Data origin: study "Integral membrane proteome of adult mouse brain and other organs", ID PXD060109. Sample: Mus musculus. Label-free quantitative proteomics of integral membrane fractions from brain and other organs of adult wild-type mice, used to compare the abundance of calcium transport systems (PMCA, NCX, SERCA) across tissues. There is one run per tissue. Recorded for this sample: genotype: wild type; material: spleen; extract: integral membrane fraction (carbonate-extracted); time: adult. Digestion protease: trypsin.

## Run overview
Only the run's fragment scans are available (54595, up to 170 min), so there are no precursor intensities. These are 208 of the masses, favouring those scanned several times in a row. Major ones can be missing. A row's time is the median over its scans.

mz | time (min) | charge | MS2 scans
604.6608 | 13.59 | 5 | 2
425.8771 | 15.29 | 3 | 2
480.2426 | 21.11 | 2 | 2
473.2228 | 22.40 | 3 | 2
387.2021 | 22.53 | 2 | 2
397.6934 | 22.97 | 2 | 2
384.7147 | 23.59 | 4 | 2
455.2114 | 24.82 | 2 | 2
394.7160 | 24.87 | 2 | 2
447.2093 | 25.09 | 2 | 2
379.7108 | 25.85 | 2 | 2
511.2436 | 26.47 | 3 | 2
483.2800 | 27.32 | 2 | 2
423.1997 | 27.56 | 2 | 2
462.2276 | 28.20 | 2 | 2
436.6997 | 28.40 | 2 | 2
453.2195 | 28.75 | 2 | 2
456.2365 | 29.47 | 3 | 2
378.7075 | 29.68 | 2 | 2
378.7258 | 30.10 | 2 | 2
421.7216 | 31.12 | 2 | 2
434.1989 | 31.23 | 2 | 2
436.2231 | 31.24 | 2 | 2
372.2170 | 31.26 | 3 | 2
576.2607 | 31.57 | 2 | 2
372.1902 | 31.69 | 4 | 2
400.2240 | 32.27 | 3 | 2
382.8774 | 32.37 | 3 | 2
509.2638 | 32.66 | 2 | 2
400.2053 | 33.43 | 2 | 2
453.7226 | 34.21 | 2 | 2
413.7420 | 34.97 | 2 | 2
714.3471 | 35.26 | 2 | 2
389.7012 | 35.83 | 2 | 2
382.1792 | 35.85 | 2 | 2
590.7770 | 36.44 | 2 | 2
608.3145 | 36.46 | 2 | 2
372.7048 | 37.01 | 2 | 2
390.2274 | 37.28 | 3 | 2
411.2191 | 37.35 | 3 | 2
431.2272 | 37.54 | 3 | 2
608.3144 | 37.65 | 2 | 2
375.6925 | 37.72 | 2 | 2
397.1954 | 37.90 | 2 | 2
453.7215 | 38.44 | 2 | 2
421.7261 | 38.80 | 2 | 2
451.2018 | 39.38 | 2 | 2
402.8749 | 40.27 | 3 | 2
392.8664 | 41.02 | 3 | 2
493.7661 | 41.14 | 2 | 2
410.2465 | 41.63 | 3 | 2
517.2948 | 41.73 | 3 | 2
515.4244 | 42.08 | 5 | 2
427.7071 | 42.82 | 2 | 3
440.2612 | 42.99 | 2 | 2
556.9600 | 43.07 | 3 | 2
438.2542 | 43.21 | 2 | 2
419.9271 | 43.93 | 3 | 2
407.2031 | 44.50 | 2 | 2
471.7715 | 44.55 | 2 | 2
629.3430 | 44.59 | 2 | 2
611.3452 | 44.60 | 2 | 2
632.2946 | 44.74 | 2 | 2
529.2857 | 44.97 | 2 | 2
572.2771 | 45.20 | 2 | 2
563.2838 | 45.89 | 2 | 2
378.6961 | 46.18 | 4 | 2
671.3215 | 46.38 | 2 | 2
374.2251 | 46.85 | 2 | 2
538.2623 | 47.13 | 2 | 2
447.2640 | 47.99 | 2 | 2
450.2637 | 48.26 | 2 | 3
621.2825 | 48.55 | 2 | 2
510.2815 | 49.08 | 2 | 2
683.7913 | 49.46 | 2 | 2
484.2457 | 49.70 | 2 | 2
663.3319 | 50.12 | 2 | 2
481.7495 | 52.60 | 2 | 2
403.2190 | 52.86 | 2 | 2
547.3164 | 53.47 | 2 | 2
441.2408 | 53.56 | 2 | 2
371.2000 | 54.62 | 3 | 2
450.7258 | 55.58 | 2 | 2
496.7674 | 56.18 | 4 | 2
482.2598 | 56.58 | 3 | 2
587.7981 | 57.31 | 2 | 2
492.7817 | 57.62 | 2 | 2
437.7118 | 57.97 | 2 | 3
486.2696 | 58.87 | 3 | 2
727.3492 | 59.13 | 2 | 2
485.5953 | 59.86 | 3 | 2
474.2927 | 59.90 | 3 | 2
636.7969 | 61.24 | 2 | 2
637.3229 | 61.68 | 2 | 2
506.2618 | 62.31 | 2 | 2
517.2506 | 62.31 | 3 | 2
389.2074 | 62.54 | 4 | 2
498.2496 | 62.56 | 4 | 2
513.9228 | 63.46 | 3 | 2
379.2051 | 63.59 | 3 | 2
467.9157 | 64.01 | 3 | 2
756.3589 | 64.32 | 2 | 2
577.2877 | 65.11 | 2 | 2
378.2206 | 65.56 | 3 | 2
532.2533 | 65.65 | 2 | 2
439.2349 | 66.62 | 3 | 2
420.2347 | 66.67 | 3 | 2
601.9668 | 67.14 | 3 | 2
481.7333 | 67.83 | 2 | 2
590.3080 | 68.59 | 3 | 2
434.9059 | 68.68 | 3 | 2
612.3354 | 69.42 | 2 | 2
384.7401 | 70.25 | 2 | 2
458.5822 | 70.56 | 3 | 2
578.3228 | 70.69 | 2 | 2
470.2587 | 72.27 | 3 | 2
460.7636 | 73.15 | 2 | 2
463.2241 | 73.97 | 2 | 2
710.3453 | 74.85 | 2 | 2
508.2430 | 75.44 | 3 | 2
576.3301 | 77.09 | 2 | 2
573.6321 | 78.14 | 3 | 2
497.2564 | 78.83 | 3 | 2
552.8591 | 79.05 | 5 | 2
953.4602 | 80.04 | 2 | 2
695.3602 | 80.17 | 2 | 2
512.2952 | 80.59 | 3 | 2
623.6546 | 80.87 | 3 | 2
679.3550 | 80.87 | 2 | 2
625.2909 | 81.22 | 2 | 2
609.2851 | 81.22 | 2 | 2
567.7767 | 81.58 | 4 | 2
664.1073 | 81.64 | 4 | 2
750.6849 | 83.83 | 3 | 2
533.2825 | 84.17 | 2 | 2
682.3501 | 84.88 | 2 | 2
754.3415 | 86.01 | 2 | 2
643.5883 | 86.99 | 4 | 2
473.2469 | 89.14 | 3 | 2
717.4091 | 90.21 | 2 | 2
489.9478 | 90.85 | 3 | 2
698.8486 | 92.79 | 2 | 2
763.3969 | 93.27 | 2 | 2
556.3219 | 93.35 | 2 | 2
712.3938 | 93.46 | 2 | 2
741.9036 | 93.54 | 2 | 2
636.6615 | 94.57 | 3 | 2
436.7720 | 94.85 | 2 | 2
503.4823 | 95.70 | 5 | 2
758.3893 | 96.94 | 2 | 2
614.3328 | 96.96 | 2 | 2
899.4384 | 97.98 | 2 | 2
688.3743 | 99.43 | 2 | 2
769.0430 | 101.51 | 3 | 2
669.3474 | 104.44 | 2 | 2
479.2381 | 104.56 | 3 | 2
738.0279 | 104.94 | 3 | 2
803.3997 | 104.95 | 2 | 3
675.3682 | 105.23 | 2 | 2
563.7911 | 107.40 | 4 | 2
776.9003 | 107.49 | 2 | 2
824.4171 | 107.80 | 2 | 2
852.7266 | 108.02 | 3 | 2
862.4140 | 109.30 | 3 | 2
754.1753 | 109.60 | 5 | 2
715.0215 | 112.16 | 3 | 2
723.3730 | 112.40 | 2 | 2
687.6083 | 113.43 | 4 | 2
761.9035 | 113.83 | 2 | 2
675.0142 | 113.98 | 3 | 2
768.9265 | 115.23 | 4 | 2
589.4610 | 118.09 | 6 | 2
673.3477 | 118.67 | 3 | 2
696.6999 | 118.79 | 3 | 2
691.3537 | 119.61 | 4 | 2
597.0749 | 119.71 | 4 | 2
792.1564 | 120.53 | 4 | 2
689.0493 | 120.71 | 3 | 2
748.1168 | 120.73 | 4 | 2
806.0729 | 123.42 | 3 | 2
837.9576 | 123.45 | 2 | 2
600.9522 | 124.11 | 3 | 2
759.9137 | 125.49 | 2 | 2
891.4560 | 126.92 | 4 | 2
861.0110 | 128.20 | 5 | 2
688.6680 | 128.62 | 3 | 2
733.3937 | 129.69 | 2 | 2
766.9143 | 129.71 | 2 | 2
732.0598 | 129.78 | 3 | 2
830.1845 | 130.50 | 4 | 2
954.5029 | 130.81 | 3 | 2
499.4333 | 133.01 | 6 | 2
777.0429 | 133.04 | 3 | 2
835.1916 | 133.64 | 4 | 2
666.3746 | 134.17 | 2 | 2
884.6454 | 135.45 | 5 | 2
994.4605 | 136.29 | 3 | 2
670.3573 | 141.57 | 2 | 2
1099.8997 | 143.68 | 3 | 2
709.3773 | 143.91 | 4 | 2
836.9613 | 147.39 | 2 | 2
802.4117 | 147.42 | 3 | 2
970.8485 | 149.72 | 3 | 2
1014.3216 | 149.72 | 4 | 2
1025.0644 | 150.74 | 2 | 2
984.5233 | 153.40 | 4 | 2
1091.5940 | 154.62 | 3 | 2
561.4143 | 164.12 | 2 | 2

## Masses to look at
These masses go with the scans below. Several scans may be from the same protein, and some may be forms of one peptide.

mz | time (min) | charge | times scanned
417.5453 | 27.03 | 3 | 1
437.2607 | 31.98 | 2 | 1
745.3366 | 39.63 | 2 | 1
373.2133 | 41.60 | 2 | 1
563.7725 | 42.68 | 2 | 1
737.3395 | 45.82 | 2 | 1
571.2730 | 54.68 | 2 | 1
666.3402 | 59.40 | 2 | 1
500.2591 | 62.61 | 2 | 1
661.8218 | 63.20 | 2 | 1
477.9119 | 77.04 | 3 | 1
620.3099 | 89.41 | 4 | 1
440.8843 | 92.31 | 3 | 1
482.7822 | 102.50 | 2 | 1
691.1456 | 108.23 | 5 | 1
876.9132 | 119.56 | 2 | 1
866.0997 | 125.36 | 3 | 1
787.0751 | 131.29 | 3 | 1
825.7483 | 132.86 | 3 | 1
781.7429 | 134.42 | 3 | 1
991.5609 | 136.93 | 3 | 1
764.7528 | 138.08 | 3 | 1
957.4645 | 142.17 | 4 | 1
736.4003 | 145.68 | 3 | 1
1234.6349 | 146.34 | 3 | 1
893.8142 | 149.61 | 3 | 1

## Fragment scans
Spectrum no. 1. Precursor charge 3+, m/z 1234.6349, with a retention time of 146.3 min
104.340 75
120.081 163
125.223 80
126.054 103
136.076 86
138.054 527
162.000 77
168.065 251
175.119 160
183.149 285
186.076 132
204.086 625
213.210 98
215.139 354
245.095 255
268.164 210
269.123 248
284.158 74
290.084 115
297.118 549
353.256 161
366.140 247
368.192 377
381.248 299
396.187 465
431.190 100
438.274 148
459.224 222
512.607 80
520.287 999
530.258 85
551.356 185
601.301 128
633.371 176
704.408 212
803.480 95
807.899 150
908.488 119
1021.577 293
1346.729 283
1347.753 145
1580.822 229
Matches: {"[-17.0265]-QGGAVPIGIGIGNADISEM[+15.9949]QTISFIPDFAVAIPTFR": 0.90}
Fragment assignments: 120.081 = imm F | 175.119 = y1 | 268.164 = internal-AVP | 269.123 = a4 | 297.118 = b4 | 368.192 = a5 | 381.248 = internal-AVPI | 396.187 = b5 | 431.190 = internal-PDFA | 438.274 = internal-PIGIG | 520.287 = y4 | 530.258 = internal-PDFAV | 551.356 = internal-PIGIGI | 601.301 = internal-PDFAVA | 633.371 = y5 | 704.408 = y6 | 803.480 = y7 | 1021.577 = y9 | 1346.729 = y12 | 1580.822 = y14

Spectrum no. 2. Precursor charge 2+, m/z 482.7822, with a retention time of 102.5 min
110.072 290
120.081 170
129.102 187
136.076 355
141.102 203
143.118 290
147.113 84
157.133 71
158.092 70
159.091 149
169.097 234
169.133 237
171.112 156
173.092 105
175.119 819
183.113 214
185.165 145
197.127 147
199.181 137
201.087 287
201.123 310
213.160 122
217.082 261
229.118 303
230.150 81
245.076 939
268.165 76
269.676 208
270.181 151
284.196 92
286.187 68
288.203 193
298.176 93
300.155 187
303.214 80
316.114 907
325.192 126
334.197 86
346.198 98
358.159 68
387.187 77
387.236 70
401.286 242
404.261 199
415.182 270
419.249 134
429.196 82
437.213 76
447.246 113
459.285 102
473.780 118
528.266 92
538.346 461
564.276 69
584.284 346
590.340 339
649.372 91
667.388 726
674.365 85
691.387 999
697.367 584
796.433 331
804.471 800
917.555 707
Matches: {"[+27.9949]-VGIEHLLR": 0.90}
Fragment assignments: 110.072 = imm H | 158.092 = y1-NH3 | 175.119 = y1 | 269.676 = y4 2+ | 270.181 = a3 | 288.203 = y2 | 298.176 = b3 | 300.155 = internal-GIE | 325.192 = y5-H2O 2+ | 334.197 = y5 2+ | 401.286 = y3 | 419.249 = y7 2+ | 437.213 = internal-GIEH | 473.780 = precursor-H2O 2+ | 538.346 = y4 | 564.276 = b5 | 649.372 = y5-H2O | 667.388 = y5

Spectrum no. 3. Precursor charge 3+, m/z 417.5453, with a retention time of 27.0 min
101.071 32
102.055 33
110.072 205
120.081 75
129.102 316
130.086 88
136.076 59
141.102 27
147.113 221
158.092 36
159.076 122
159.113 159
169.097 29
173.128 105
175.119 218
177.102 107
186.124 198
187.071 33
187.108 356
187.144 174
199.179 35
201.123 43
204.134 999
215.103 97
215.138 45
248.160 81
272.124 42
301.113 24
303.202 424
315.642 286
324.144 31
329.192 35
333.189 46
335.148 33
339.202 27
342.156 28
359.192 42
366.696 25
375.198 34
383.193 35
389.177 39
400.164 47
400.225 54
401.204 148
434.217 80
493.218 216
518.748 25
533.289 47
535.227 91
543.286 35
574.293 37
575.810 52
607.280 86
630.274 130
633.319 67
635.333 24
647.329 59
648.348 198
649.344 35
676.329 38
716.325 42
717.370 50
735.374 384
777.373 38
Matches: {"TLTGTTEES[+27.9949]KR": 0.20, "TLTGTTEESK[+27.9949]R": 0.15, "none of these": 0.65}
The site of the modification is ambiguous.
Fragment assignments, taking the likeliest candidate: 102.055 = imm E | 158.092 = y1-NH3 | 175.119 = y1 | 187.144 = a2 | 215.138 = b2 | 518.748 = y9 2+ | 676.329 = y5 | 777.373 = y6

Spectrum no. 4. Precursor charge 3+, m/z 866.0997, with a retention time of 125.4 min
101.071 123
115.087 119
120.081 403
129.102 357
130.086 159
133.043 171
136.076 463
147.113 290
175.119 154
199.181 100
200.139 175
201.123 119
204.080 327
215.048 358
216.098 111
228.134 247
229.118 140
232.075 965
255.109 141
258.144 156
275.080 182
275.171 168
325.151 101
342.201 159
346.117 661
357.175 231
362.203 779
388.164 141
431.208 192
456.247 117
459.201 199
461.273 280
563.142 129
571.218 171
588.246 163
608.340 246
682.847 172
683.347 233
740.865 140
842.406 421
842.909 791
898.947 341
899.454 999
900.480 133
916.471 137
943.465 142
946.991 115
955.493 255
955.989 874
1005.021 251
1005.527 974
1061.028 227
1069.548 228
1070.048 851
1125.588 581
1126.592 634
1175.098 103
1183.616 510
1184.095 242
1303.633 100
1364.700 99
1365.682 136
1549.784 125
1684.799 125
Matches: {"AC[+57.0215]NLEVILGFDGSRDQNVFVSQK": 0.99}
Fragment assignments: 101.071 = imm Q | 120.081 = imm F | 129.102 = y1-H2O | 130.086 = y1-NH3 | 133.043 = imm C(cam) | 147.113 = y1 | 204.080 = a2 | 232.075 = b2 | 258.144 = y2-NH3 | 275.171 = y2 | 342.201 = internal-LEV | 346.117 = b3 | 357.175 = internal-NLE | 362.203 = y3 | 388.164 = internal-C[+57.0215]NL | 431.208 = a4 | 456.247 = internal-NLEV | 459.201 = b4 | 461.273 = y4 | 571.218 = b5-NH3 | 588.246 = b5 | 608.340 = y5 | 682.847 = y12 2+ | 683.347 = y12 2+ 13C | 842.406 = y15 2+ | 842.909 = y15 2+ 13C | 898.947 = y16 2+ | 955.493 = y17 2+ | 1005.021 = y18 2+ | 1061.028 = y19-NH3 2+ | 1069.548 = y19 2+ | 1364.700 = y12

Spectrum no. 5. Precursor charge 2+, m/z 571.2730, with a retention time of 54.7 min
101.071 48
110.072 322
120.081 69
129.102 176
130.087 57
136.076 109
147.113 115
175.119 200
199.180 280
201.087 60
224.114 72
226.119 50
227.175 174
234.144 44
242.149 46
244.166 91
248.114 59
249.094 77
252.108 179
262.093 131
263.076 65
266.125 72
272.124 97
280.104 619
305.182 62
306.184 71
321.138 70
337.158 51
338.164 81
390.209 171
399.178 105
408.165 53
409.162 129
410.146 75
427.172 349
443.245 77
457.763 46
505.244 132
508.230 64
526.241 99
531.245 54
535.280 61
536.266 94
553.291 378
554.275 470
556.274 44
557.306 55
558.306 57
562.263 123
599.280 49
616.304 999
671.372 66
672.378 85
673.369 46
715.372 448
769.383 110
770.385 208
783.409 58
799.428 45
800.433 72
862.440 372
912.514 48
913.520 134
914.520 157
Matches: {"[+27.9949]-NHFVPEAGSR": 0.75, "none of these": 0.25}
Fragment assignments: 110.072 = imm H | 120.081 = imm F | 175.119 = y1 | 201.087 = internal-EA | 252.108 = a2 | 262.093 = b2-H2O | 263.076 = b2-NH3 | 280.104 = b2 | 390.209 = y4 | 399.178 = a3 | 409.162 = b3-H2O | 410.146 = b3-NH3 | 427.172 = b3 | 508.230 = b4-H2O | 526.241 = b4 | 562.263 = precursor-H2O 2+ | 599.280 = y6-NH3 | 616.304 = y6 | 715.372 = y7 | 862.440 = y8

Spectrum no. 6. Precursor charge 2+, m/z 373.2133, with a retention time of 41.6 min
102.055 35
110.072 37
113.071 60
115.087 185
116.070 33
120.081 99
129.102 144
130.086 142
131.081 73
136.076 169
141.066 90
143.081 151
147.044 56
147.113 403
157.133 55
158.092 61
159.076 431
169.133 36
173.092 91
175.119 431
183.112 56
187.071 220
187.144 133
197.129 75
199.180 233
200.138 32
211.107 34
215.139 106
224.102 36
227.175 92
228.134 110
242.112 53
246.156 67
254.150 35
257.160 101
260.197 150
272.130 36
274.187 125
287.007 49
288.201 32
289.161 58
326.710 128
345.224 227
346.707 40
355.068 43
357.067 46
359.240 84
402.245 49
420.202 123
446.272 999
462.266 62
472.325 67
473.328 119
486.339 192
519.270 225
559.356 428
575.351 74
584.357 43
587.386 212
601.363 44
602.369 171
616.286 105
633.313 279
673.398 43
Matches: {"DAITAVR": 0.95}
Fragment assignments: 158.092 = y1-NH3 | 159.076 = a2 | 175.119 = y1 | 187.071 = b2 | 257.160 = y2-NH3 | 274.187 = y2 | 345.224 = y3 | 446.272 = y4 | 559.356 = y5

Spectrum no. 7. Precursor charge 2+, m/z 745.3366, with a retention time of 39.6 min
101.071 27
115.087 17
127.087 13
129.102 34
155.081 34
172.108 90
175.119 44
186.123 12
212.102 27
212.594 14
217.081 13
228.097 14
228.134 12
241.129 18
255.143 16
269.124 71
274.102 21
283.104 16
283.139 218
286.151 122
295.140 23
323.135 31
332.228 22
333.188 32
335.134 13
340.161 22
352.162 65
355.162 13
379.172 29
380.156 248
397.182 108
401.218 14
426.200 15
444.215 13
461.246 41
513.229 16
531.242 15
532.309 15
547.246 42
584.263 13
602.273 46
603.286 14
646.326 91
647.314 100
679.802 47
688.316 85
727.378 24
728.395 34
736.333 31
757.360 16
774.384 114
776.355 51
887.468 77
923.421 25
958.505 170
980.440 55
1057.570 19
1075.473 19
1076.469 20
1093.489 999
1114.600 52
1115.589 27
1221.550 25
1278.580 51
Matches: {"GGPGQP[+15.9949]GFEGEQGTR": 0.90}
Fragment assignments: 101.071 = imm Q | 127.087 = internal-GP-CO | 155.081 = internal-GP | 175.119 = y1 | 212.102 = b3 | 241.129 = a4 | 269.124 = b4 | 283.139 = internal-PGQ | 333.188 = y3 | 340.161 = internal-GPGQ | 379.172 = b5-H2O | 380.156 = b5-NH3 | 397.182 = b5 | 444.215 = y4-NH3 | 461.246 = y4 | 547.246 = y10 2+ | 602.273 = y11-H2O 2+ | 647.314 = y6 | 679.802 = y13-NH3 2+ | 688.316 = y13 2+ | 736.333 = precursor-H2O 2+ | 776.355 = y7 | 923.421 = y8 | 980.440 = y9 | 1075.473 = y10-H2O | 1076.469 = y10-NH3 | 1093.489 = y10 | 1221.550 = y11 | 1278.580 = y12

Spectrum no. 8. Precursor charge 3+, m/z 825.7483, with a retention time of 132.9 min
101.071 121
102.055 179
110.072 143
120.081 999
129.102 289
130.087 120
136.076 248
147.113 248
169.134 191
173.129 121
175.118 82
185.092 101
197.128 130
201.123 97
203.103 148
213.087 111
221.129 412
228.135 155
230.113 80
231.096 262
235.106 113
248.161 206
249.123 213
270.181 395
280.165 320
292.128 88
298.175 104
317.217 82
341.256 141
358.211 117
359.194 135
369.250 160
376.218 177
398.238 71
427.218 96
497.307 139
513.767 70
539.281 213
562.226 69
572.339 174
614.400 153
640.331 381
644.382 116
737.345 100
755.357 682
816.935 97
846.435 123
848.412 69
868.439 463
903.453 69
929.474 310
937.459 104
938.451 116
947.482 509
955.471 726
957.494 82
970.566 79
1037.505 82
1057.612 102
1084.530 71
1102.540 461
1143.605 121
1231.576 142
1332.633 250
Matches: {"VGLVQFSDTPVTEFSLDTYQTK": 0.99}
Fragment assignments: 101.071 = imm Q | 102.055 = imm E | 120.081 = imm F | 129.102 = a2 | 130.087 = y1-NH3 | 136.076 = imm Y | 147.113 = y1 | 169.134 = internal-PV-CO | 173.129 = internal-VT-CO | 197.128 = internal-PV | 201.123 = internal-VT | 203.103 = internal-TE-CO | 213.087 = internal-TE-H2O | 228.135 = internal-VQ | 230.113 = internal-QT | 231.096 = internal-TE | 235.106 = internal-FS | 248.161 = y2 | 270.181 = b3 | 280.165 = internal-TPV-H2O | 292.128 = internal-YQ | 298.175 = internal-TPV | 341.256 = a4 | 358.211 = y3-H2O | 359.194 = y3-NH3 | 369.250 = b4 | 376.218 = y3 | 398.238 = internal-GLVQ | 427.218 = internal-PVTE | 497.307 = b5 | 539.281 = y4 | 640.331 = y5 | 644.382 = b6 | 737.345 = y6-H2O | 755.357 = y6 | 846.435 = b8 | 868.439 = y7 | 929.474 = b9-H2O | 937.459 = y8-H2O | 938.451 = y8-NH3 | 947.482 = b9 | 955.471 = y8 | 1084.530 = y9-H2O | 1102.540 = y9 | 1143.605 = b11 | 1231.576 = y10 | 1332.633 = y11

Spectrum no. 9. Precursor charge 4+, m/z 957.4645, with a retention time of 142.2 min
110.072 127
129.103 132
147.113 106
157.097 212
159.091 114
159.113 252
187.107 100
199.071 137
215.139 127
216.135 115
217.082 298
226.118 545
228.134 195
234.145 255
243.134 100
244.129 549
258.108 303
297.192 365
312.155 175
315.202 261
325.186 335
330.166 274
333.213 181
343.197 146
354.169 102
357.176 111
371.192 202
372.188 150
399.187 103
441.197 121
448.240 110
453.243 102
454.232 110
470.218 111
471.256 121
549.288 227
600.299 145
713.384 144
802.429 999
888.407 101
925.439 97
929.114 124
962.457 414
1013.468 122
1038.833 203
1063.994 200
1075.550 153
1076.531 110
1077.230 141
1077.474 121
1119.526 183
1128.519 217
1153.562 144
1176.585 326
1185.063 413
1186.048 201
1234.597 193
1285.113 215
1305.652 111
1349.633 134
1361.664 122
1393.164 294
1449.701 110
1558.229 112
Matches: {"VGSVQELSELSETVLETLHDAM[+15.9949]HETLC[+57.0215]PGVTDVSK": 0.99}
Fragment assignments: 110.072 = imm H | 129.103 = a2 | 147.113 = y1 | 157.097 = b2 | 159.113 = internal-SV-CO | 187.107 = internal-SV | 199.071 = internal-SE-H2O | 215.139 = internal-TL | 216.135 = a3 | 217.082 = internal-SE | 226.118 = b3-H2O | 228.134 = internal-VQ | 234.145 = y2 | 243.134 = internal-EL | 244.129 = b3 | 258.108 = internal-QE | 312.155 = internal-ELS-H2O | 315.202 = y3-H2O | 325.186 = b4-H2O | 330.166 = internal-ELS | 333.213 = y3 | 343.197 = b4 | 357.176 = internal-VQE | 371.192 = internal-QEL | 372.188 = internal-GSVQ | 448.240 = y4 | 453.243 = b5-H2O | 454.232 = b5-NH3 | 471.256 = b5 | 549.288 = y5 | 600.299 = b6 | 713.384 = b7 | 802.429 = y8 | 888.407 = y16 2+ | 929.114 = y25 3+ | 962.457 = y9 | 1013.468 = y18 2+ | 1038.833 = y28 3+ | 1063.994 = y19 2+ | 1075.550 = y10 | 1076.531 = y29 3+ | 1119.526 = y30 3+ | 1128.519 = y20 2+ | 1176.585 = y11 | 1185.063 = y21 2+ | 1234.597 = y22 2+ | 1285.113 = y23 2+ | 1305.652 = y12 | 1349.633 = y24 2+ | 1393.164 = y25 2+ | 1449.701 = y26 2+

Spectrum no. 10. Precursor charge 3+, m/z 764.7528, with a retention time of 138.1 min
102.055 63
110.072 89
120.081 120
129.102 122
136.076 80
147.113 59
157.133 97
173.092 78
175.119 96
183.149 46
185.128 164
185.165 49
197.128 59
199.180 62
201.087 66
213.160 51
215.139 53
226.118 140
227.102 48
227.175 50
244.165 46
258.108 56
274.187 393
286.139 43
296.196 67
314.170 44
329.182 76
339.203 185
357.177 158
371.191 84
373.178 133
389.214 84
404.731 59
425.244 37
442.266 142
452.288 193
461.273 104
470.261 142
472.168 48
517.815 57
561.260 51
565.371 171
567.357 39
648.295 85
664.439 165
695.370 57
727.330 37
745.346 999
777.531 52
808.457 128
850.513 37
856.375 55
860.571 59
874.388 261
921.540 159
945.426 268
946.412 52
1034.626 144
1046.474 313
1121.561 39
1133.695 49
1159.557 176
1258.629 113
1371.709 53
Matches: {"IAEGVPQLLIVLTAEPSGDDVR": 0.99}
Fragment assignments: 102.055 = imm E | 157.133 = a2 | 173.092 = internal-TA | 175.119 = y1 | 185.128 = b2 | 185.165 = internal-IV-CO | 197.128 = internal-VP | 199.180 = internal-LL-CO | 201.087 = internal-AE | 213.160 = internal-IV | 215.139 = internal-LT | 226.118 = internal-PQ | 227.102 = internal-EP | 227.175 = internal-LL | 258.108 = internal-AEG | 274.187 = y2 | 286.139 = internal-EGV | 314.170 = b3 | 339.203 = internal-PQL | 357.177 = internal-AEGV | 371.191 = b4 | 373.178 = y7 2+ | 389.214 = y3 | 442.266 = a5 | 452.288 = internal-PQLL | 470.261 = b5 | 472.168 = internal-PSGDD | 561.260 = y5 | 565.371 = internal-PQLLI | 648.295 = y6 | 664.439 = internal-PQLLIV | 695.370 = b7 | 727.330 = y7-H2O | 745.346 = y7 | 808.457 = b8 | 856.375 = y8-H2O | 874.388 = y8 | 921.540 = b9 | 945.426 = y9 | 1034.626 = b10 | 1046.474 = y10 | 1133.695 = b11 | 1159.557 = y11 | 1258.629 = y12 | 1371.709 = y13

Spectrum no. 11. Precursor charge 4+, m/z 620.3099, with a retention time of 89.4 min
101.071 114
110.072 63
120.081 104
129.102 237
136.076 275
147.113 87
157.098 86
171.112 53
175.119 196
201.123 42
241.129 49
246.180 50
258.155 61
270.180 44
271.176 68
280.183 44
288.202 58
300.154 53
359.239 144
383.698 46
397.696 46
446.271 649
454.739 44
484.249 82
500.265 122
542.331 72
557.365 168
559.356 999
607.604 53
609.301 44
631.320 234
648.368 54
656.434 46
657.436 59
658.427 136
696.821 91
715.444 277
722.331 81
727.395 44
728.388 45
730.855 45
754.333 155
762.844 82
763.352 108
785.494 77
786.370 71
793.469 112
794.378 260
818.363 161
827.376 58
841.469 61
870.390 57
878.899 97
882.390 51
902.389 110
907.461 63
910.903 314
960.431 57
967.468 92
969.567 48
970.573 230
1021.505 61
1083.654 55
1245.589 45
Matches: {"TRPEFYLNSHM[+15.9949]DQQGVISAIR": 0.99}
Fragment assignments: 101.071 = imm Q | 110.072 = imm H | 120.081 = imm F | 136.076 = imm Y | 175.119 = y1 | 201.123 = internal-IS | 241.129 = b2-NH3 | 258.155 = b2 | 271.176 = y2-NH3 | 280.183 = y5 2+ | 288.202 = y2 | 359.239 = y3 | 397.696 = b6 2+ | 446.271 = y4 | 484.249 = b4 | 542.331 = y5-NH3 | 559.356 = y5 | 607.604 = b15 3+ | 631.320 = b5 | 658.427 = y6 | 696.821 = b11 2+ | 715.444 = y7 | 754.333 = b12 2+ | 794.378 = b6 | 818.363 = b13 2+ | 882.390 = b14 2+ | 902.389 = b15-NH3 2+ | 907.461 = b7 | 910.903 = b15 2+ | 960.431 = b16 2+ | 1021.505 = b8 | 1245.589 = b10
Probably mixed in: GVLGQQVPTLVK [z=2] - 147.113 = y1 | 157.098 = b2 | 246.180 = y2 | 270.180 = b3 | 557.365 = y5 | 656.434 = y6 | 969.567 = y9

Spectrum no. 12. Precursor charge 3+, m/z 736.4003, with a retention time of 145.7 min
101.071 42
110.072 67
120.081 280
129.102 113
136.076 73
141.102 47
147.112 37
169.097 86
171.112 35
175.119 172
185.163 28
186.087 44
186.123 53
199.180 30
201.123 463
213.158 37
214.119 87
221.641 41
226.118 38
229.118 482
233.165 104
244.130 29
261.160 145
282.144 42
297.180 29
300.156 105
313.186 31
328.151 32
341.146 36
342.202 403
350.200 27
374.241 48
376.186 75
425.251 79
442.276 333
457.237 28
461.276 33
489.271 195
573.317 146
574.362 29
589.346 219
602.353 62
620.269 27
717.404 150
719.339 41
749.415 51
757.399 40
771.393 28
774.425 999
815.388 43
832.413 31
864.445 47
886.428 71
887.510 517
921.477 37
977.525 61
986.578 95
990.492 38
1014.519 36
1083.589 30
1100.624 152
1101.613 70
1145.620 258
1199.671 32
Matches: {"DILFLFDGSVNVLGQFPAVR": 0.99}
Fragment assignments: 101.071 = imm Q | 120.081 = imm F | 141.102 = internal-PA-CO | 169.097 = internal-PA | 171.112 = internal-LG | 175.119 = y1 | 185.163 = internal-VL-CO | 186.087 = internal-GQ | 186.123 = internal-VN-CO | 201.123 = a2 | 213.158 = internal-VL | 214.119 = internal-VN | 221.641 = y4 2+ | 226.118 = internal-GSV-H2O | 229.118 = b2 | 233.165 = internal-LF-CO | 244.130 = internal-GSV | 261.160 = internal-LF | 313.186 = internal-VNV | 342.202 = b3 | 374.241 = internal-ILF | 376.186 = internal-LFD | 425.251 = y4-NH3 | 442.276 = y4 | 461.276 = a4 | 489.271 = b4 | 574.362 = a5 | 589.346 = y5 | 602.353 = b5 | 717.404 = y6 | 757.399 = y7-NH3 | 774.425 = y7 | 864.445 = b7 | 887.510 = y8 | 921.477 = b8 | 986.578 = y9 | 990.492 = b9-H2O | 1083.589 = y10-NH3 | 1100.624 = y10

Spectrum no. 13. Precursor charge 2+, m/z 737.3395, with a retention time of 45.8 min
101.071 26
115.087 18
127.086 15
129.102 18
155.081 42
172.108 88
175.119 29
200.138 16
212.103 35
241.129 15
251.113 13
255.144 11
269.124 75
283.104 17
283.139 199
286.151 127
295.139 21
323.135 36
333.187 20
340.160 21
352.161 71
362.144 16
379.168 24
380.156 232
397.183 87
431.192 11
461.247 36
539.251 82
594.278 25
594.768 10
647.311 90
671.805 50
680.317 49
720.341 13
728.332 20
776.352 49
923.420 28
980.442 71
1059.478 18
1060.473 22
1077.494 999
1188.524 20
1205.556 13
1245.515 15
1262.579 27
Compared with scan 7, the neutral mass is about 15.99 Da lighter. The peaks in common include scan 7's b5, y1, y3, y4, y6, y7, y8 and y9. Shifted by that mass, divided by the ion's charge: that scan's y10 to 1077.494, y10 2+ to 539.251, y11 to 1205.556, y12 to 1262.579, y13 2+ to 680.317.
Matches: {"GGPGQPGFEGEQGTR": 0.99}
Fragment assignments: 101.071 = imm Q | 127.086 = internal-GP-CO | 155.081 = internal-GP | 175.119 = y1 | 212.103 = b3 | 241.129 = a4 | 251.113 = b4-H2O | 269.124 = b4 | 283.139 = internal-PGQ | 333.187 = y3 | 340.160 = internal-GPGQ | 379.168 = b5-H2O | 380.156 = b5-NH3 | 397.183 = b5 | 431.192 = internal-PGFE | 461.247 = y4 | 539.251 = y10 2+ | 594.278 = y11-H2O 2+ | 594.768 = y11-NH3 2+ | 647.311 = y6 | 671.805 = y13-NH3 2+ | 680.317 = y13 2+ | 728.332 = precursor-H2O 2+ | 776.352 = y7 | 923.420 = y8 | 980.442 = y9 | 1059.478 = y10-H2O | 1060.473 = y10-NH3 | 1077.494 = y10 | 1188.524 = y11-NH3 | 1205.556 = y11 | 1262.579 = y12

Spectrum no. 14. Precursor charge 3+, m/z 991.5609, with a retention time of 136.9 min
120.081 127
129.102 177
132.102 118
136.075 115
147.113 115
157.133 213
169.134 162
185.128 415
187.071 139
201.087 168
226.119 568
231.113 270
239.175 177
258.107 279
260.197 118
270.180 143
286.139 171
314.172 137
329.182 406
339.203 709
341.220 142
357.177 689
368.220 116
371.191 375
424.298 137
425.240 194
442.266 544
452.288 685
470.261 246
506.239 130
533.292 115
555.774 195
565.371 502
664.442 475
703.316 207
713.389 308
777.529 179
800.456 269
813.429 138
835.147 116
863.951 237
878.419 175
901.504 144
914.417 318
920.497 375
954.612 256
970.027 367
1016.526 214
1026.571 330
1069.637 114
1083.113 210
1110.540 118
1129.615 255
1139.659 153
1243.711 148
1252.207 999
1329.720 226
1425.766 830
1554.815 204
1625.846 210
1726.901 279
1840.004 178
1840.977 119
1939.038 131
Compared with scan 10, this peptide measures about 680.42 Da heavier. Shared peaks include scan 10's b2, b3, b4 and b5. Moved by the same mass, divided by the ion's charge: that scan's y2 to 954.612 (y9 here), y3 to 1069.637 (y10 here), y7 to 1425.766 (y14 here), y7 2+ to 713.389 (y14 2+ here), y8 to 1554.815 (y15 here).
Matches: {"IAEGVPQLLIVLTAEPSGDDVRGPSVVLK": 0.99}
Fragment assignments: 129.102 = y1-H2O | 147.113 = y1 | 157.133 = a2 | 185.128 = b2 | 187.071 = internal-EG | 201.087 = internal-AE | 226.119 = internal-PQ | 258.107 = internal-AEG | 260.197 = y2 | 286.139 = internal-EGV | 314.172 = b3 | 339.203 = internal-PQL | 341.220 = y7-H2O 2+ | 357.177 = internal-AEGV | 371.191 = b4 | 442.266 = a5 | 452.288 = internal-PQLL | 470.261 = b5 | 565.371 = internal-PQLLI | 664.442 = internal-PQLLIV | 713.389 = y14 2+ | 813.429 = y16 2+ | 863.951 = y17 2+ | 920.497 = y18 2+ | 954.612 = y9 | 970.027 = y19 2+ | 1026.571 = y20 2+ | 1069.637 = y10 | 1083.113 = y21 2+ | 1139.659 = y22 2+ | 1243.711 = y24-NH3 2+ | 1252.207 = y24 2+ | 1425.766 = y14 | 1554.815 = y15 | 1625.846 = y16 | 1726.901 = y17 | 1840.004 = y18 | 1939.038 = y19

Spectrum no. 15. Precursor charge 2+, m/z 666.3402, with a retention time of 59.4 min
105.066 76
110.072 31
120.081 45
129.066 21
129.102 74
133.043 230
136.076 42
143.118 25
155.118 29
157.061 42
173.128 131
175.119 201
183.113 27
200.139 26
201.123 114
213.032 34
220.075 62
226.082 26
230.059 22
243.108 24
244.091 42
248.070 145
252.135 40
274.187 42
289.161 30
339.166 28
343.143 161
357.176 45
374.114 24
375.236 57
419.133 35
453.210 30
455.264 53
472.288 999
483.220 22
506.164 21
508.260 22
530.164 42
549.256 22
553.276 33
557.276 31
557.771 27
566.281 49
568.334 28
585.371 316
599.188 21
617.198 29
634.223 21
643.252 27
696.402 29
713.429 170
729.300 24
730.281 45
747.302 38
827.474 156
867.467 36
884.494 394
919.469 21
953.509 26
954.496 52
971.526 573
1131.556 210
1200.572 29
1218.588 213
Matches: {"ISC[+57.0215]SGNQLPTVR": 0.99}
Fragment assignments: 133.043 = imm C(cam) | 173.128 = a2 | 175.119 = y1 | 183.113 = b2-H2O | 201.123 = b2 | 220.075 = internal-SC[+57.0215]-CO | 230.059 = internal-SC[+57.0215]-H2O | 243.108 = internal-NQ | 248.070 = internal-SC[+57.0215] | 274.187 = y2 | 343.143 = b3-H2O | 375.236 = y3 | 419.133 = internal-C[+57.0215]SGN | 455.264 = y4-NH3 | 472.288 = y4 | 557.276 = y10-H2O 2+ | 557.771 = y10-NH3 2+ | 566.281 = y10 2+ | 585.371 = y5 | 696.402 = y6-NH3 | 713.429 = y6 | 729.300 = b7-H2O | 730.281 = b7-NH3 | 747.302 = b7 | 827.474 = y7 | 867.467 = y8-NH3 | 884.494 = y8 | 953.509 = y9-H2O | 954.496 = y9-NH3 | 971.526 = y9 | 1131.556 = y10 | 1200.572 = y11-H2O | 1218.588 = y11

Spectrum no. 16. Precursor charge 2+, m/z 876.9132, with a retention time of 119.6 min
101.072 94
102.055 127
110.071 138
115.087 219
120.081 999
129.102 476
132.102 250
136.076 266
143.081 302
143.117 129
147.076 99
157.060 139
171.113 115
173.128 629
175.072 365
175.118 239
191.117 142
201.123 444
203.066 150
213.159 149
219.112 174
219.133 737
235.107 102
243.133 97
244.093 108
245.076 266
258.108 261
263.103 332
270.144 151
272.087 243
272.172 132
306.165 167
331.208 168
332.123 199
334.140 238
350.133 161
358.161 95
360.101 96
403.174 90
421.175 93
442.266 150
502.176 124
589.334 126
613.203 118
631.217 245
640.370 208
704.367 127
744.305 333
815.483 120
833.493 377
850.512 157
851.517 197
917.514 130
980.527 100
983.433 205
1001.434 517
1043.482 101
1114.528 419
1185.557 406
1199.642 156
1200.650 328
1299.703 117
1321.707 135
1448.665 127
Matches: {"AADEDELKEIAFDSSL": 0.99}
Fragment assignments: 102.055 = imm E | 115.087 = a2 | 120.081 = imm F | 132.102 = y1 | 143.081 = b2 | 201.123 = y2-H2O | 219.133 = y2 | 258.108 = b3 | 306.165 = y3 | 332.123 = internal-FDS-H2O | 334.140 = internal-AFD | 350.133 = internal-FDS | 358.161 = internal-DEL | 360.101 = internal-DED | 442.266 = internal-KEIA | 502.176 = b5 | 613.203 = b6-H2O | 631.217 = b6 | 744.305 = b7 | 983.433 = b9-H2O | 1001.434 = b9 | 1114.528 = b10 | 1185.557 = b11

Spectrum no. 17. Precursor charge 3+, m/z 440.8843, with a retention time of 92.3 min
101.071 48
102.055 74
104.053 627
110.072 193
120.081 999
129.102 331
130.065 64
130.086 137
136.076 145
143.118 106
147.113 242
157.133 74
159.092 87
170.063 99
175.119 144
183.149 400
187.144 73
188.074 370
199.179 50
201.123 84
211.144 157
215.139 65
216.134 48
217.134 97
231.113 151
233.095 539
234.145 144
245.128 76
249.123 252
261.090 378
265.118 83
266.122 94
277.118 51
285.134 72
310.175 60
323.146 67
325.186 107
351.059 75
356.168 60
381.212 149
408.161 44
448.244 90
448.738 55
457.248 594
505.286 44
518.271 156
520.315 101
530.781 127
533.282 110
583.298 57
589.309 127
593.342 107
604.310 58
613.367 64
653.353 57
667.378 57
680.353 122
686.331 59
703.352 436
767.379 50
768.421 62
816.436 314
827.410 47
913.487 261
Matches: {"MEFPLNAHFSK": 0.99}
Fragment assignments: 102.055 = imm E | 104.053 = imm M | 110.072 = imm H | 120.081 = imm F | 129.102 = y1-H2O | 130.086 = y1-NH3 | 147.113 = y1 | 183.149 = internal-PL-CO | 211.144 = internal-PL | 216.134 = y2-H2O | 217.134 = internal-FP-CO | 233.095 = a2 | 234.145 = y2 | 245.128 = internal-FP | 249.123 = internal-EF-CO | 261.090 = b2 | 277.118 = internal-EF | 285.134 = internal-HF | 323.146 = internal-NAH | 325.186 = internal-PLN | 381.212 = y3 | 408.161 = b3 | 448.244 = y8-H2O 2+ | 448.738 = y8-NH3 2+ | 457.248 = y8 2+ | 518.271 = y4 | 530.781 = y9 2+ | 533.282 = internal-PLNAH | 589.309 = y5 | 680.353 = internal-PLNAHF | 686.331 = y6-NH3 | 703.352 = y6 | 816.436 = y7 | 913.487 = y8

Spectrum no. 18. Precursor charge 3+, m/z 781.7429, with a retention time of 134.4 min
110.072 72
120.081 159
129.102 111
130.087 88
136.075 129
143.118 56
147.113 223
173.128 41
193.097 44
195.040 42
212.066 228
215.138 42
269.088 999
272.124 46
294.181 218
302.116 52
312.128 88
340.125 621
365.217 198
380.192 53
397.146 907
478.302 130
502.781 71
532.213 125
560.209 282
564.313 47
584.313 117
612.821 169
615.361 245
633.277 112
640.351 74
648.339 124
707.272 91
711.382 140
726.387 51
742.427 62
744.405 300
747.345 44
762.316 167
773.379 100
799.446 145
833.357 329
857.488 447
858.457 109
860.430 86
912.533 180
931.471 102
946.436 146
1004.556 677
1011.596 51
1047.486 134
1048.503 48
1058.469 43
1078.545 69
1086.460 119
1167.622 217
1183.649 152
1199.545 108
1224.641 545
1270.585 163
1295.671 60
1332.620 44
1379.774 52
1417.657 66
Matches: {"MREVLLGIVGDLTIAESNC[+57.0215]PR": 0.99}
Fragment assignments: 633.277 = y5 | 640.351 = b12-NH3 2+ | 742.427 = b6 | 762.316 = y6 | 799.446 = b7 | 833.357 = y7 | 912.533 = b8 | 946.436 = y8 | 1011.596 = b9 | 1047.486 = y9 | 1183.649 = b11 | 1332.620 = y12 | 1379.774 = b13-H2O

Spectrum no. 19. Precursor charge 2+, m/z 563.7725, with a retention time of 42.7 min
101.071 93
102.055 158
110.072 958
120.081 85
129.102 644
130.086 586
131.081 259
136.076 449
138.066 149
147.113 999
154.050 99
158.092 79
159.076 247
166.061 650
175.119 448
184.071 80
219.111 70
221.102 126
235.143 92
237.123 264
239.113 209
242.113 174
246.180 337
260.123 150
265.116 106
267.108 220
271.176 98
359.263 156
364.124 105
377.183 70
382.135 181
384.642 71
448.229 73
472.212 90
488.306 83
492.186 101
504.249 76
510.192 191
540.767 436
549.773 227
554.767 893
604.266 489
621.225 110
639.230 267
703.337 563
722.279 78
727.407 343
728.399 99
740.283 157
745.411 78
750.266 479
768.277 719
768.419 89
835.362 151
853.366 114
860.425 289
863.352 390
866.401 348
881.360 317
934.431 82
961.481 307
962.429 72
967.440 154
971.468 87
Matches: {"[+27.9949]-HTDQEELVK": 0.90}
Fragment assignments: 101.071 = imm Q | 102.055 = imm E | 110.072 = imm H | 129.102 = y1-H2O | 130.086 = y1-NH3 | 138.066 = a1 | 147.113 = y1 | 166.061 = b1 | 239.113 = a2 | 246.180 = y2 | 267.108 = b2 | 359.263 = y3 | 364.124 = b3-H2O | 382.135 = b3 | 384.642 = b6 2+ | 488.306 = y4 | 492.186 = b4-H2O | 510.192 = b4 | 554.767 = precursor-H2O 2+ | 621.225 = b5-H2O | 639.230 = b5 | 740.283 = a6 | 745.411 = y6 | 750.266 = b6-H2O | 768.277 = b6 | 853.366 = a7 | 860.425 = y7 | 863.352 = b7-H2O | 881.360 = b7 | 961.481 = y8

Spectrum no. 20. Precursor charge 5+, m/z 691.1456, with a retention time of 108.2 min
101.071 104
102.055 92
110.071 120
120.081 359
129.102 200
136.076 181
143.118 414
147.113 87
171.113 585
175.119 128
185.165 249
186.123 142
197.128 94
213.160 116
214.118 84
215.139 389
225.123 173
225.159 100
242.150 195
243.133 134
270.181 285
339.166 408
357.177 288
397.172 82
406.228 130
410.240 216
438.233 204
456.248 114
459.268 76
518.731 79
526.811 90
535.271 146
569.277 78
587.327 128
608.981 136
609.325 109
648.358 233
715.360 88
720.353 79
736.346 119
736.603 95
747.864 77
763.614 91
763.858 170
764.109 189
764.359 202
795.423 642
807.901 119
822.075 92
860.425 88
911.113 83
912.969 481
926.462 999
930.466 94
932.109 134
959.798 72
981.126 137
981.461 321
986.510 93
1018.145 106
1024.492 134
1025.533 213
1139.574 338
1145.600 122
Matches: {"VAVIQFSEDSKM[+15.9949]EFPLNAHFSKDEVQNAVR": 0.90}
Fragment assignments: 101.071 = imm Q | 102.055 = imm E | 110.071 = imm H | 120.081 = imm F | 143.118 = a2 | 171.113 = b2 | 175.119 = y1 | 270.181 = b3 | 459.268 = y4 | 587.327 = y5 | 608.981 = y16 3+ | 715.360 = y12 2+ | 807.901 = y14 2+ | 912.969 = y16 2+ | 930.466 = y8 | 932.109 = y24 3+ | 981.126 = y25 3+ | 981.461 = y25 3+ 13C | 986.510 = y17 2+ | 1145.600 = y10
Probably mixed in: ELNVMFIETSAK [z=2] - 147.113 = y1 | 243.133 = b2 | 357.177 = b3 | 406.228 = y4 | 456.248 = b4 | 535.271 = y5 | 648.358 = y6 | 795.423 = y7 | 926.462 = y8 | 1025.533 = y9 | 1139.574 = y10

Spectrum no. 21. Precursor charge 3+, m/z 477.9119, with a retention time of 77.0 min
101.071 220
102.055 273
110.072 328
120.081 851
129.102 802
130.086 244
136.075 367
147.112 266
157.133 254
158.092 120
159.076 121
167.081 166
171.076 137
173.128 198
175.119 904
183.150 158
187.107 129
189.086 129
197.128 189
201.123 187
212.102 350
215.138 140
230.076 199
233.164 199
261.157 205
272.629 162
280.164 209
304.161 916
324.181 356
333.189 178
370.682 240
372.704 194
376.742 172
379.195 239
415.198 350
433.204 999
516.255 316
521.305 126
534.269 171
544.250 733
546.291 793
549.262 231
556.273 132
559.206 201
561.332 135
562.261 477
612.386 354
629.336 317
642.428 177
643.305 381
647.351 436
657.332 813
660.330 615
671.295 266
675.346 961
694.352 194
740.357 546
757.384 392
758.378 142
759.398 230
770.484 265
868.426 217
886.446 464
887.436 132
Matches: {"EFRELPNIEER": 0.99}
Fragment assignments: 102.055 = a1 | 120.081 = imm F | 158.092 = y1-NH3 | 175.119 = y1 | 212.102 = internal-PN | 272.629 = b4-H2O 2+ | 304.161 = y2 | 370.682 = y6-NH3 2+ | 379.195 = y6 2+ | 433.204 = y3 | 534.269 = a4 | 544.250 = b4-H2O | 546.291 = y4 | 556.273 = b9-NH3 2+ | 562.261 = b4 | 643.305 = y5-NH3 | 647.351 = a5 | 657.332 = b5-H2O | 660.330 = y5 | 675.346 = b5 | 740.357 = y6-NH3 | 757.384 = y6 | 868.426 = b7-H2O | 886.446 = b7

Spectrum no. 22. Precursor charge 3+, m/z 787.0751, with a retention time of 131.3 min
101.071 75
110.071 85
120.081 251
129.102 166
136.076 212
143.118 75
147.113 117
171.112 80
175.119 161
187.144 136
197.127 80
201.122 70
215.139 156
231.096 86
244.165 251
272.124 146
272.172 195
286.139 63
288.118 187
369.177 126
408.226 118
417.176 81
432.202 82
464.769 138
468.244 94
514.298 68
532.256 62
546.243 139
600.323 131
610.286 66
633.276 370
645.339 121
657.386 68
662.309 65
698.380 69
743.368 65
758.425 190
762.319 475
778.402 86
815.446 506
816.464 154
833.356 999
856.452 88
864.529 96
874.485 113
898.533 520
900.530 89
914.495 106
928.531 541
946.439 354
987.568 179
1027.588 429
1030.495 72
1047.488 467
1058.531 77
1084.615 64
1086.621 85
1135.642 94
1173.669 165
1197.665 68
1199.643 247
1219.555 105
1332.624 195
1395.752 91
Against scan 18, this peptide measures about 16.00 Da heavier. The peaks in common include scan 18's y5, y6, y7, y8, y9 and y12. Shifted by that mass: scan 18's b6 to 758.425, b7 to 815.446, b8 to 928.531, b9 to 1027.588, b11 to 1199.643.
Matches: {"M[+15.9949]REVLLGIVGDLTIAESNC[+57.0215]PR": 0.99}
Fragment assignments: 143.118 = internal-LG-CO | 171.112 = internal-LG | 175.119 = y1 | 187.144 = internal-LT-CO | 197.127 = internal-LT-H2O | 215.139 = internal-LT | 272.124 = internal-VGD | 272.172 = y2 | 286.139 = internal-GDL | 288.118 = internal-AES | 408.226 = b7 2+ | 417.176 = y7 2+ | 432.202 = y3 | 464.769 = b8 2+ | 514.298 = b9 2+ | 532.256 = b4 | 546.243 = y4 | 600.323 = b11 2+ | 633.276 = y5 | 645.339 = b5 | 698.380 = b13-H2O 2+ | 758.425 = b6 | 762.319 = y6 | 815.446 = b7 | 833.356 = y7 | 864.529 = b8-CH4SO | 900.530 = a8 | 914.495 = y17 2+ | 928.531 = b8 | 946.439 = y8 | 1027.588 = b9 | 1047.488 = y9 | 1084.615 = b10 | 1135.642 = b11-CH4SO | 1199.643 = b11 | 1332.624 = y12 | 1395.752 = b13-H2O

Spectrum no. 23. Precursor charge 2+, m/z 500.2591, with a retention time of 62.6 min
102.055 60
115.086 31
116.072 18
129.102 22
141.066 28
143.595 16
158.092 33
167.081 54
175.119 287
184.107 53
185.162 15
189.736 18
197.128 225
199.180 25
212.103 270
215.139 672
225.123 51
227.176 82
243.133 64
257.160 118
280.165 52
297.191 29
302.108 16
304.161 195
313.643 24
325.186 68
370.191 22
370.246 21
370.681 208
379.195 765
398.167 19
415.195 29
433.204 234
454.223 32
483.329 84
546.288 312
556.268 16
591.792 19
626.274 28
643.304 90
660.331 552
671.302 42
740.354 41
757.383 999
Compared with scan 21, this peptide measures about 432.21 Da lighter. Recurring here: scan 21's y1, y2, y3, y4, y5, y6 and y6 2+. Moved by the same mass: that scan's b5 to 243.133 (b2 here).
Matches: {"ELPNIEER": 0.99}
Fragment assignments: 102.055 = a1 | 158.092 = y1-NH3 | 175.119 = y1 | 184.107 = internal-PN-CO | 212.103 = internal-PN | 215.139 = a2 | 225.123 = b2-H2O | 243.133 = b2 | 304.161 = y2 | 325.186 = internal-LPN | 370.191 = y6-H2O 2+ | 370.681 = y6-NH3 2+ | 379.195 = y6 2+ | 415.195 = y3-H2O | 433.204 = y3 | 546.288 = y4 | 643.304 = y5-NH3 | 660.331 = y5 | 740.354 = y6-NH3 | 757.383 = y6

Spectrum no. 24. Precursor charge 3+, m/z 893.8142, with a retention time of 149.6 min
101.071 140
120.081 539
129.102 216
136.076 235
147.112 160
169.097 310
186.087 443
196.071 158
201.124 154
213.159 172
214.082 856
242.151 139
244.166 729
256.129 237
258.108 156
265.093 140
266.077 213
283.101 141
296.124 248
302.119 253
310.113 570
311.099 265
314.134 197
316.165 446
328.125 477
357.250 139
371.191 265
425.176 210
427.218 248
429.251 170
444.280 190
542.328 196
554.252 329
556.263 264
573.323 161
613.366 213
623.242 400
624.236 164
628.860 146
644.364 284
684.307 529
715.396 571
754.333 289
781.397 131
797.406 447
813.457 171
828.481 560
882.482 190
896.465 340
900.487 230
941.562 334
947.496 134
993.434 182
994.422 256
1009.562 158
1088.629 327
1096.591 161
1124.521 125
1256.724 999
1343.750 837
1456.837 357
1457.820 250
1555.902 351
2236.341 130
Matches: {"[+27.9949]-NANPSELEQIVLSPAFILAAESLPK": 0.70, "none of these": 0.30}
Fragment assignments: 101.071 = imm Q | 120.081 = imm F | 129.102 = y1-H2O | 147.112 = y1 | 169.097 = internal-PA | 186.087 = a2 | 196.071 = b2-H2O | 201.124 = internal-LS | 213.159 = internal-IV | 214.082 = b2 | 242.151 = internal-QI | 244.166 = y2 | 256.129 = internal-SPA | 258.108 = internal-EQ | 296.124 = internal-PSE-H2O | 310.113 = b3-H2O | 311.099 = b3-NH3 | 314.134 = internal-PSE | 316.165 = internal-PAF | 328.125 = b3 | 357.250 = y3 | 371.191 = internal-LEQ | 425.176 = b4 | 427.218 = internal-PSEL | 429.251 = internal-PAFI | 444.280 = y4 | 542.328 = internal-PAFIL | 556.263 = internal-PSELE | 573.323 = y5 | 613.366 = internal-PAFILA | 623.242 = b6-H2O | 628.860 = y12 2+ | 644.364 = y6 | 715.396 = y7 | 754.333 = b7 | 828.481 = y8 | 941.562 = y9 | 993.434 = b9-H2O | 994.422 = b9-NH3 | 1088.629 = y10 | 1124.521 = b10 | 1256.724 = y12 | 1343.750 = y13 | 1456.837 = y14 | 1555.902 = y15

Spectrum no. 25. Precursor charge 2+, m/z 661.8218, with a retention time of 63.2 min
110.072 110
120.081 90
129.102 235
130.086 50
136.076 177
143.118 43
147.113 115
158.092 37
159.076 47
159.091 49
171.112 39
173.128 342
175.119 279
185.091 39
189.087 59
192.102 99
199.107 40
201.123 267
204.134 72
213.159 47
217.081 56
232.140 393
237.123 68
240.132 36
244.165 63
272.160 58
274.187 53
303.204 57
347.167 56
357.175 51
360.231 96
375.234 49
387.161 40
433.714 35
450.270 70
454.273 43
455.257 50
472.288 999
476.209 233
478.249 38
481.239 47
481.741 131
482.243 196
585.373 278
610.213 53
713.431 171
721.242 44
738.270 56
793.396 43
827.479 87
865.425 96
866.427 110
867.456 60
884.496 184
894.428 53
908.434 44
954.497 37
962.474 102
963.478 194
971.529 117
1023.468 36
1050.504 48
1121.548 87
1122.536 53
Compared with scan 15, this peptide measures about 9.04 Da lighter. The peaks in common include scan 15's y2, y3, y4, y5, y6, y7, y8 and y9. Moved by the same mass: that scan's b7 to 738.270.
Matches: {"ISC[+47.9847]SGNQLPTVR": 0.90}
Fragment assignments: 158.092 = y1-NH3 | 171.112 = internal-PT-CO | 173.128 = a2 | 175.119 = y1 | 199.107 = internal-PT | 201.123 = b2 | 274.187 = y2 | 375.234 = y3 | 387.161 = internal-SGNQ | 454.273 = y4-H2O | 455.257 = y4-NH3 | 472.288 = y4 | 585.373 = y5 | 610.213 = b6 | 713.431 = y6 | 721.242 = b7-NH3 | 738.270 = b7 | 827.479 = y7 | 884.496 = y8 | 954.497 = y9-NH3 | 971.529 = y9

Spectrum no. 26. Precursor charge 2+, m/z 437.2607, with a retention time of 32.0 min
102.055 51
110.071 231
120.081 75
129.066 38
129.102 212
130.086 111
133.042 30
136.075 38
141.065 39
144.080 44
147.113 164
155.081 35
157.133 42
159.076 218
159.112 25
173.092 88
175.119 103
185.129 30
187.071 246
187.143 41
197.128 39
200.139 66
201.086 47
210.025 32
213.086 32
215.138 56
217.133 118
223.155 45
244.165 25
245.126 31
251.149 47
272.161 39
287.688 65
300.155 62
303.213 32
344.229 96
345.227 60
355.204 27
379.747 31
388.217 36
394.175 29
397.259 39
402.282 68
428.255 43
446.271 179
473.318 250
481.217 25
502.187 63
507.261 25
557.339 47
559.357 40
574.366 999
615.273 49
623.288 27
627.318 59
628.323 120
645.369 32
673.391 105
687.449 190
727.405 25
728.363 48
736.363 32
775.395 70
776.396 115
Relative to scan 6, this peptide measures about 128.09 Da heavier. Recurring here: that scan's b2. Moved by the same mass: scan 6's y1 to 303.213 (y2 here), y2 to 402.282 (y3 here), y3 to 473.318 (y4 here), y4 to 574.366 (y5 here), y5 to 687.449 (y6 here).
Matches: {"DAITAVRK": 0.99}
Fragment assignments: 129.102 = y1-H2O | 130.086 = y1-NH3 | 147.113 = y1 | 155.081 = internal-TA-H2O | 157.133 = internal-AI-CO | 159.076 = a2 | 173.092 = internal-TA | 185.129 = internal-AI | 187.071 = b2 | 187.143 = internal-IT-CO | 197.128 = internal-IT-H2O | 215.138 = internal-IT | 272.161 = a3 | 287.688 = y5 2+ | 300.155 = b3 | 303.213 = y2 | 344.229 = y6 2+ | 355.204 = b7-H2O 2+ | 379.747 = y7 2+ | 402.282 = y3 | 428.255 = precursor-H2O 2+ | 473.318 = y4 | 557.339 = y5-NH3 | 574.366 = y5 | 687.449 = y6 | 727.405 = b7

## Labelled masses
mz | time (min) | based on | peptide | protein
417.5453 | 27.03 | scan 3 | TLTGTTEES[+27.9949]KR (only a guess) | a variant or close relative of Col6a3, if the peptide is right
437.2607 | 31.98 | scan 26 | DAITAVRK | Col6a3
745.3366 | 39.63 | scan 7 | GGPGQP[+15.9949]GFEGEQGTR | Col6a3
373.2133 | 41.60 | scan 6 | DAITAVR | Col6a3
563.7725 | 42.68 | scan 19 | [+27.9949]-HTDQEELVK | Col6a3
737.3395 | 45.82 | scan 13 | GGPGQPGFEGEQGTR | Col6a3
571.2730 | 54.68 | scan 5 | [+27.9949]-NHFVPEAGSR (uncertain) | Col6a3, if the peptide is right
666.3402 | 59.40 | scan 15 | ISC[+57.0215]SGNQLPTVR | Col6a3
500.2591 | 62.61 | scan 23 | ELPNIEER | Col6a3
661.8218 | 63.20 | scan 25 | ISC[+47.9847]SGNQLPTVR | Col6a3
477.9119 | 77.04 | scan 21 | EFRELPNIEER | Col6a3
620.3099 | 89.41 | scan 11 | TRPEFYLNSHM[+15.9949]DQQGVISAIR | Col6a3
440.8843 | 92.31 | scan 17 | MEFPLNAHFSK | Col6a3
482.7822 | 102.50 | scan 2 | [+27.9949]-VGIEHLLR | Col6a3
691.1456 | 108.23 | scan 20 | VAVIQFSEDSKM[+15.9949]EFPLNAHFSKDEVQNAVR | Col6a3
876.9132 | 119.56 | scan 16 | AADEDELKEIAFDSSL | Col6a3
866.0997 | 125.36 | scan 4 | AC[+57.0215]NLEVILGFDGSRDQNVFVSQK | Col6a3
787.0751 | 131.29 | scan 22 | M[+15.9949]REVLLGIVGDLTIAESNC[+57.0215]PR | Col6a3
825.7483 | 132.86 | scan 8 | VGLVQFSDTPVTEFSLDTYQTK | Col6a3
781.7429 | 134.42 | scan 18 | MREVLLGIVGDLTIAESNC[+57.0215]PR | Col6a3
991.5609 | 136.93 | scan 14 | IAEGVPQLLIVLTAEPSGDDVRGPSVVLK | Col6a3
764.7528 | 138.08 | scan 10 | IAEGVPQLLIVLTAEPSGDDVR | Col6a3
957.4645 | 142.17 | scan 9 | VGSVQELSELSETVLETLHDAM[+15.9949]HETLC[+57.0215]PGVTDVSK | Col6a3
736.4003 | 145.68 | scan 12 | DILFLFDGSVNVLGQFPAVR | Col6a3
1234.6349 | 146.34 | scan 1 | [-17.0265]-QGGAVPIGIGIGNADISEM[+15.9949]QTISFIPDFAVAIPTFR | Col6a3
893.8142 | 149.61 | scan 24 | [+27.9949]-NANPSELEQIVLSPAFILAAESLPK (uncertain) | Col6a3, if the peptide is right

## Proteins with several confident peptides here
- Scans 1, 2, 4, 6, 7, 8, 9, 10, 11, 12, 13, 14, 15, 16, 17, 18, 19, 20, 21, 22, 23, 25 and 26: 20 peptides of Collagen alpha-3(VI) chain (Col6a3, E9PWQ3). These scans cover residues 506-513, 585-600, 677-698, 836-855, 1073-1093, 1125-1189, 1268-1297, 1369-1377, 1595-1605, 1718-1725, 1796-1853, 1872-1883, 2210-2224 and 2418-2438 of its 3284 residues. Scans 3, 5 and 24 may belong here too.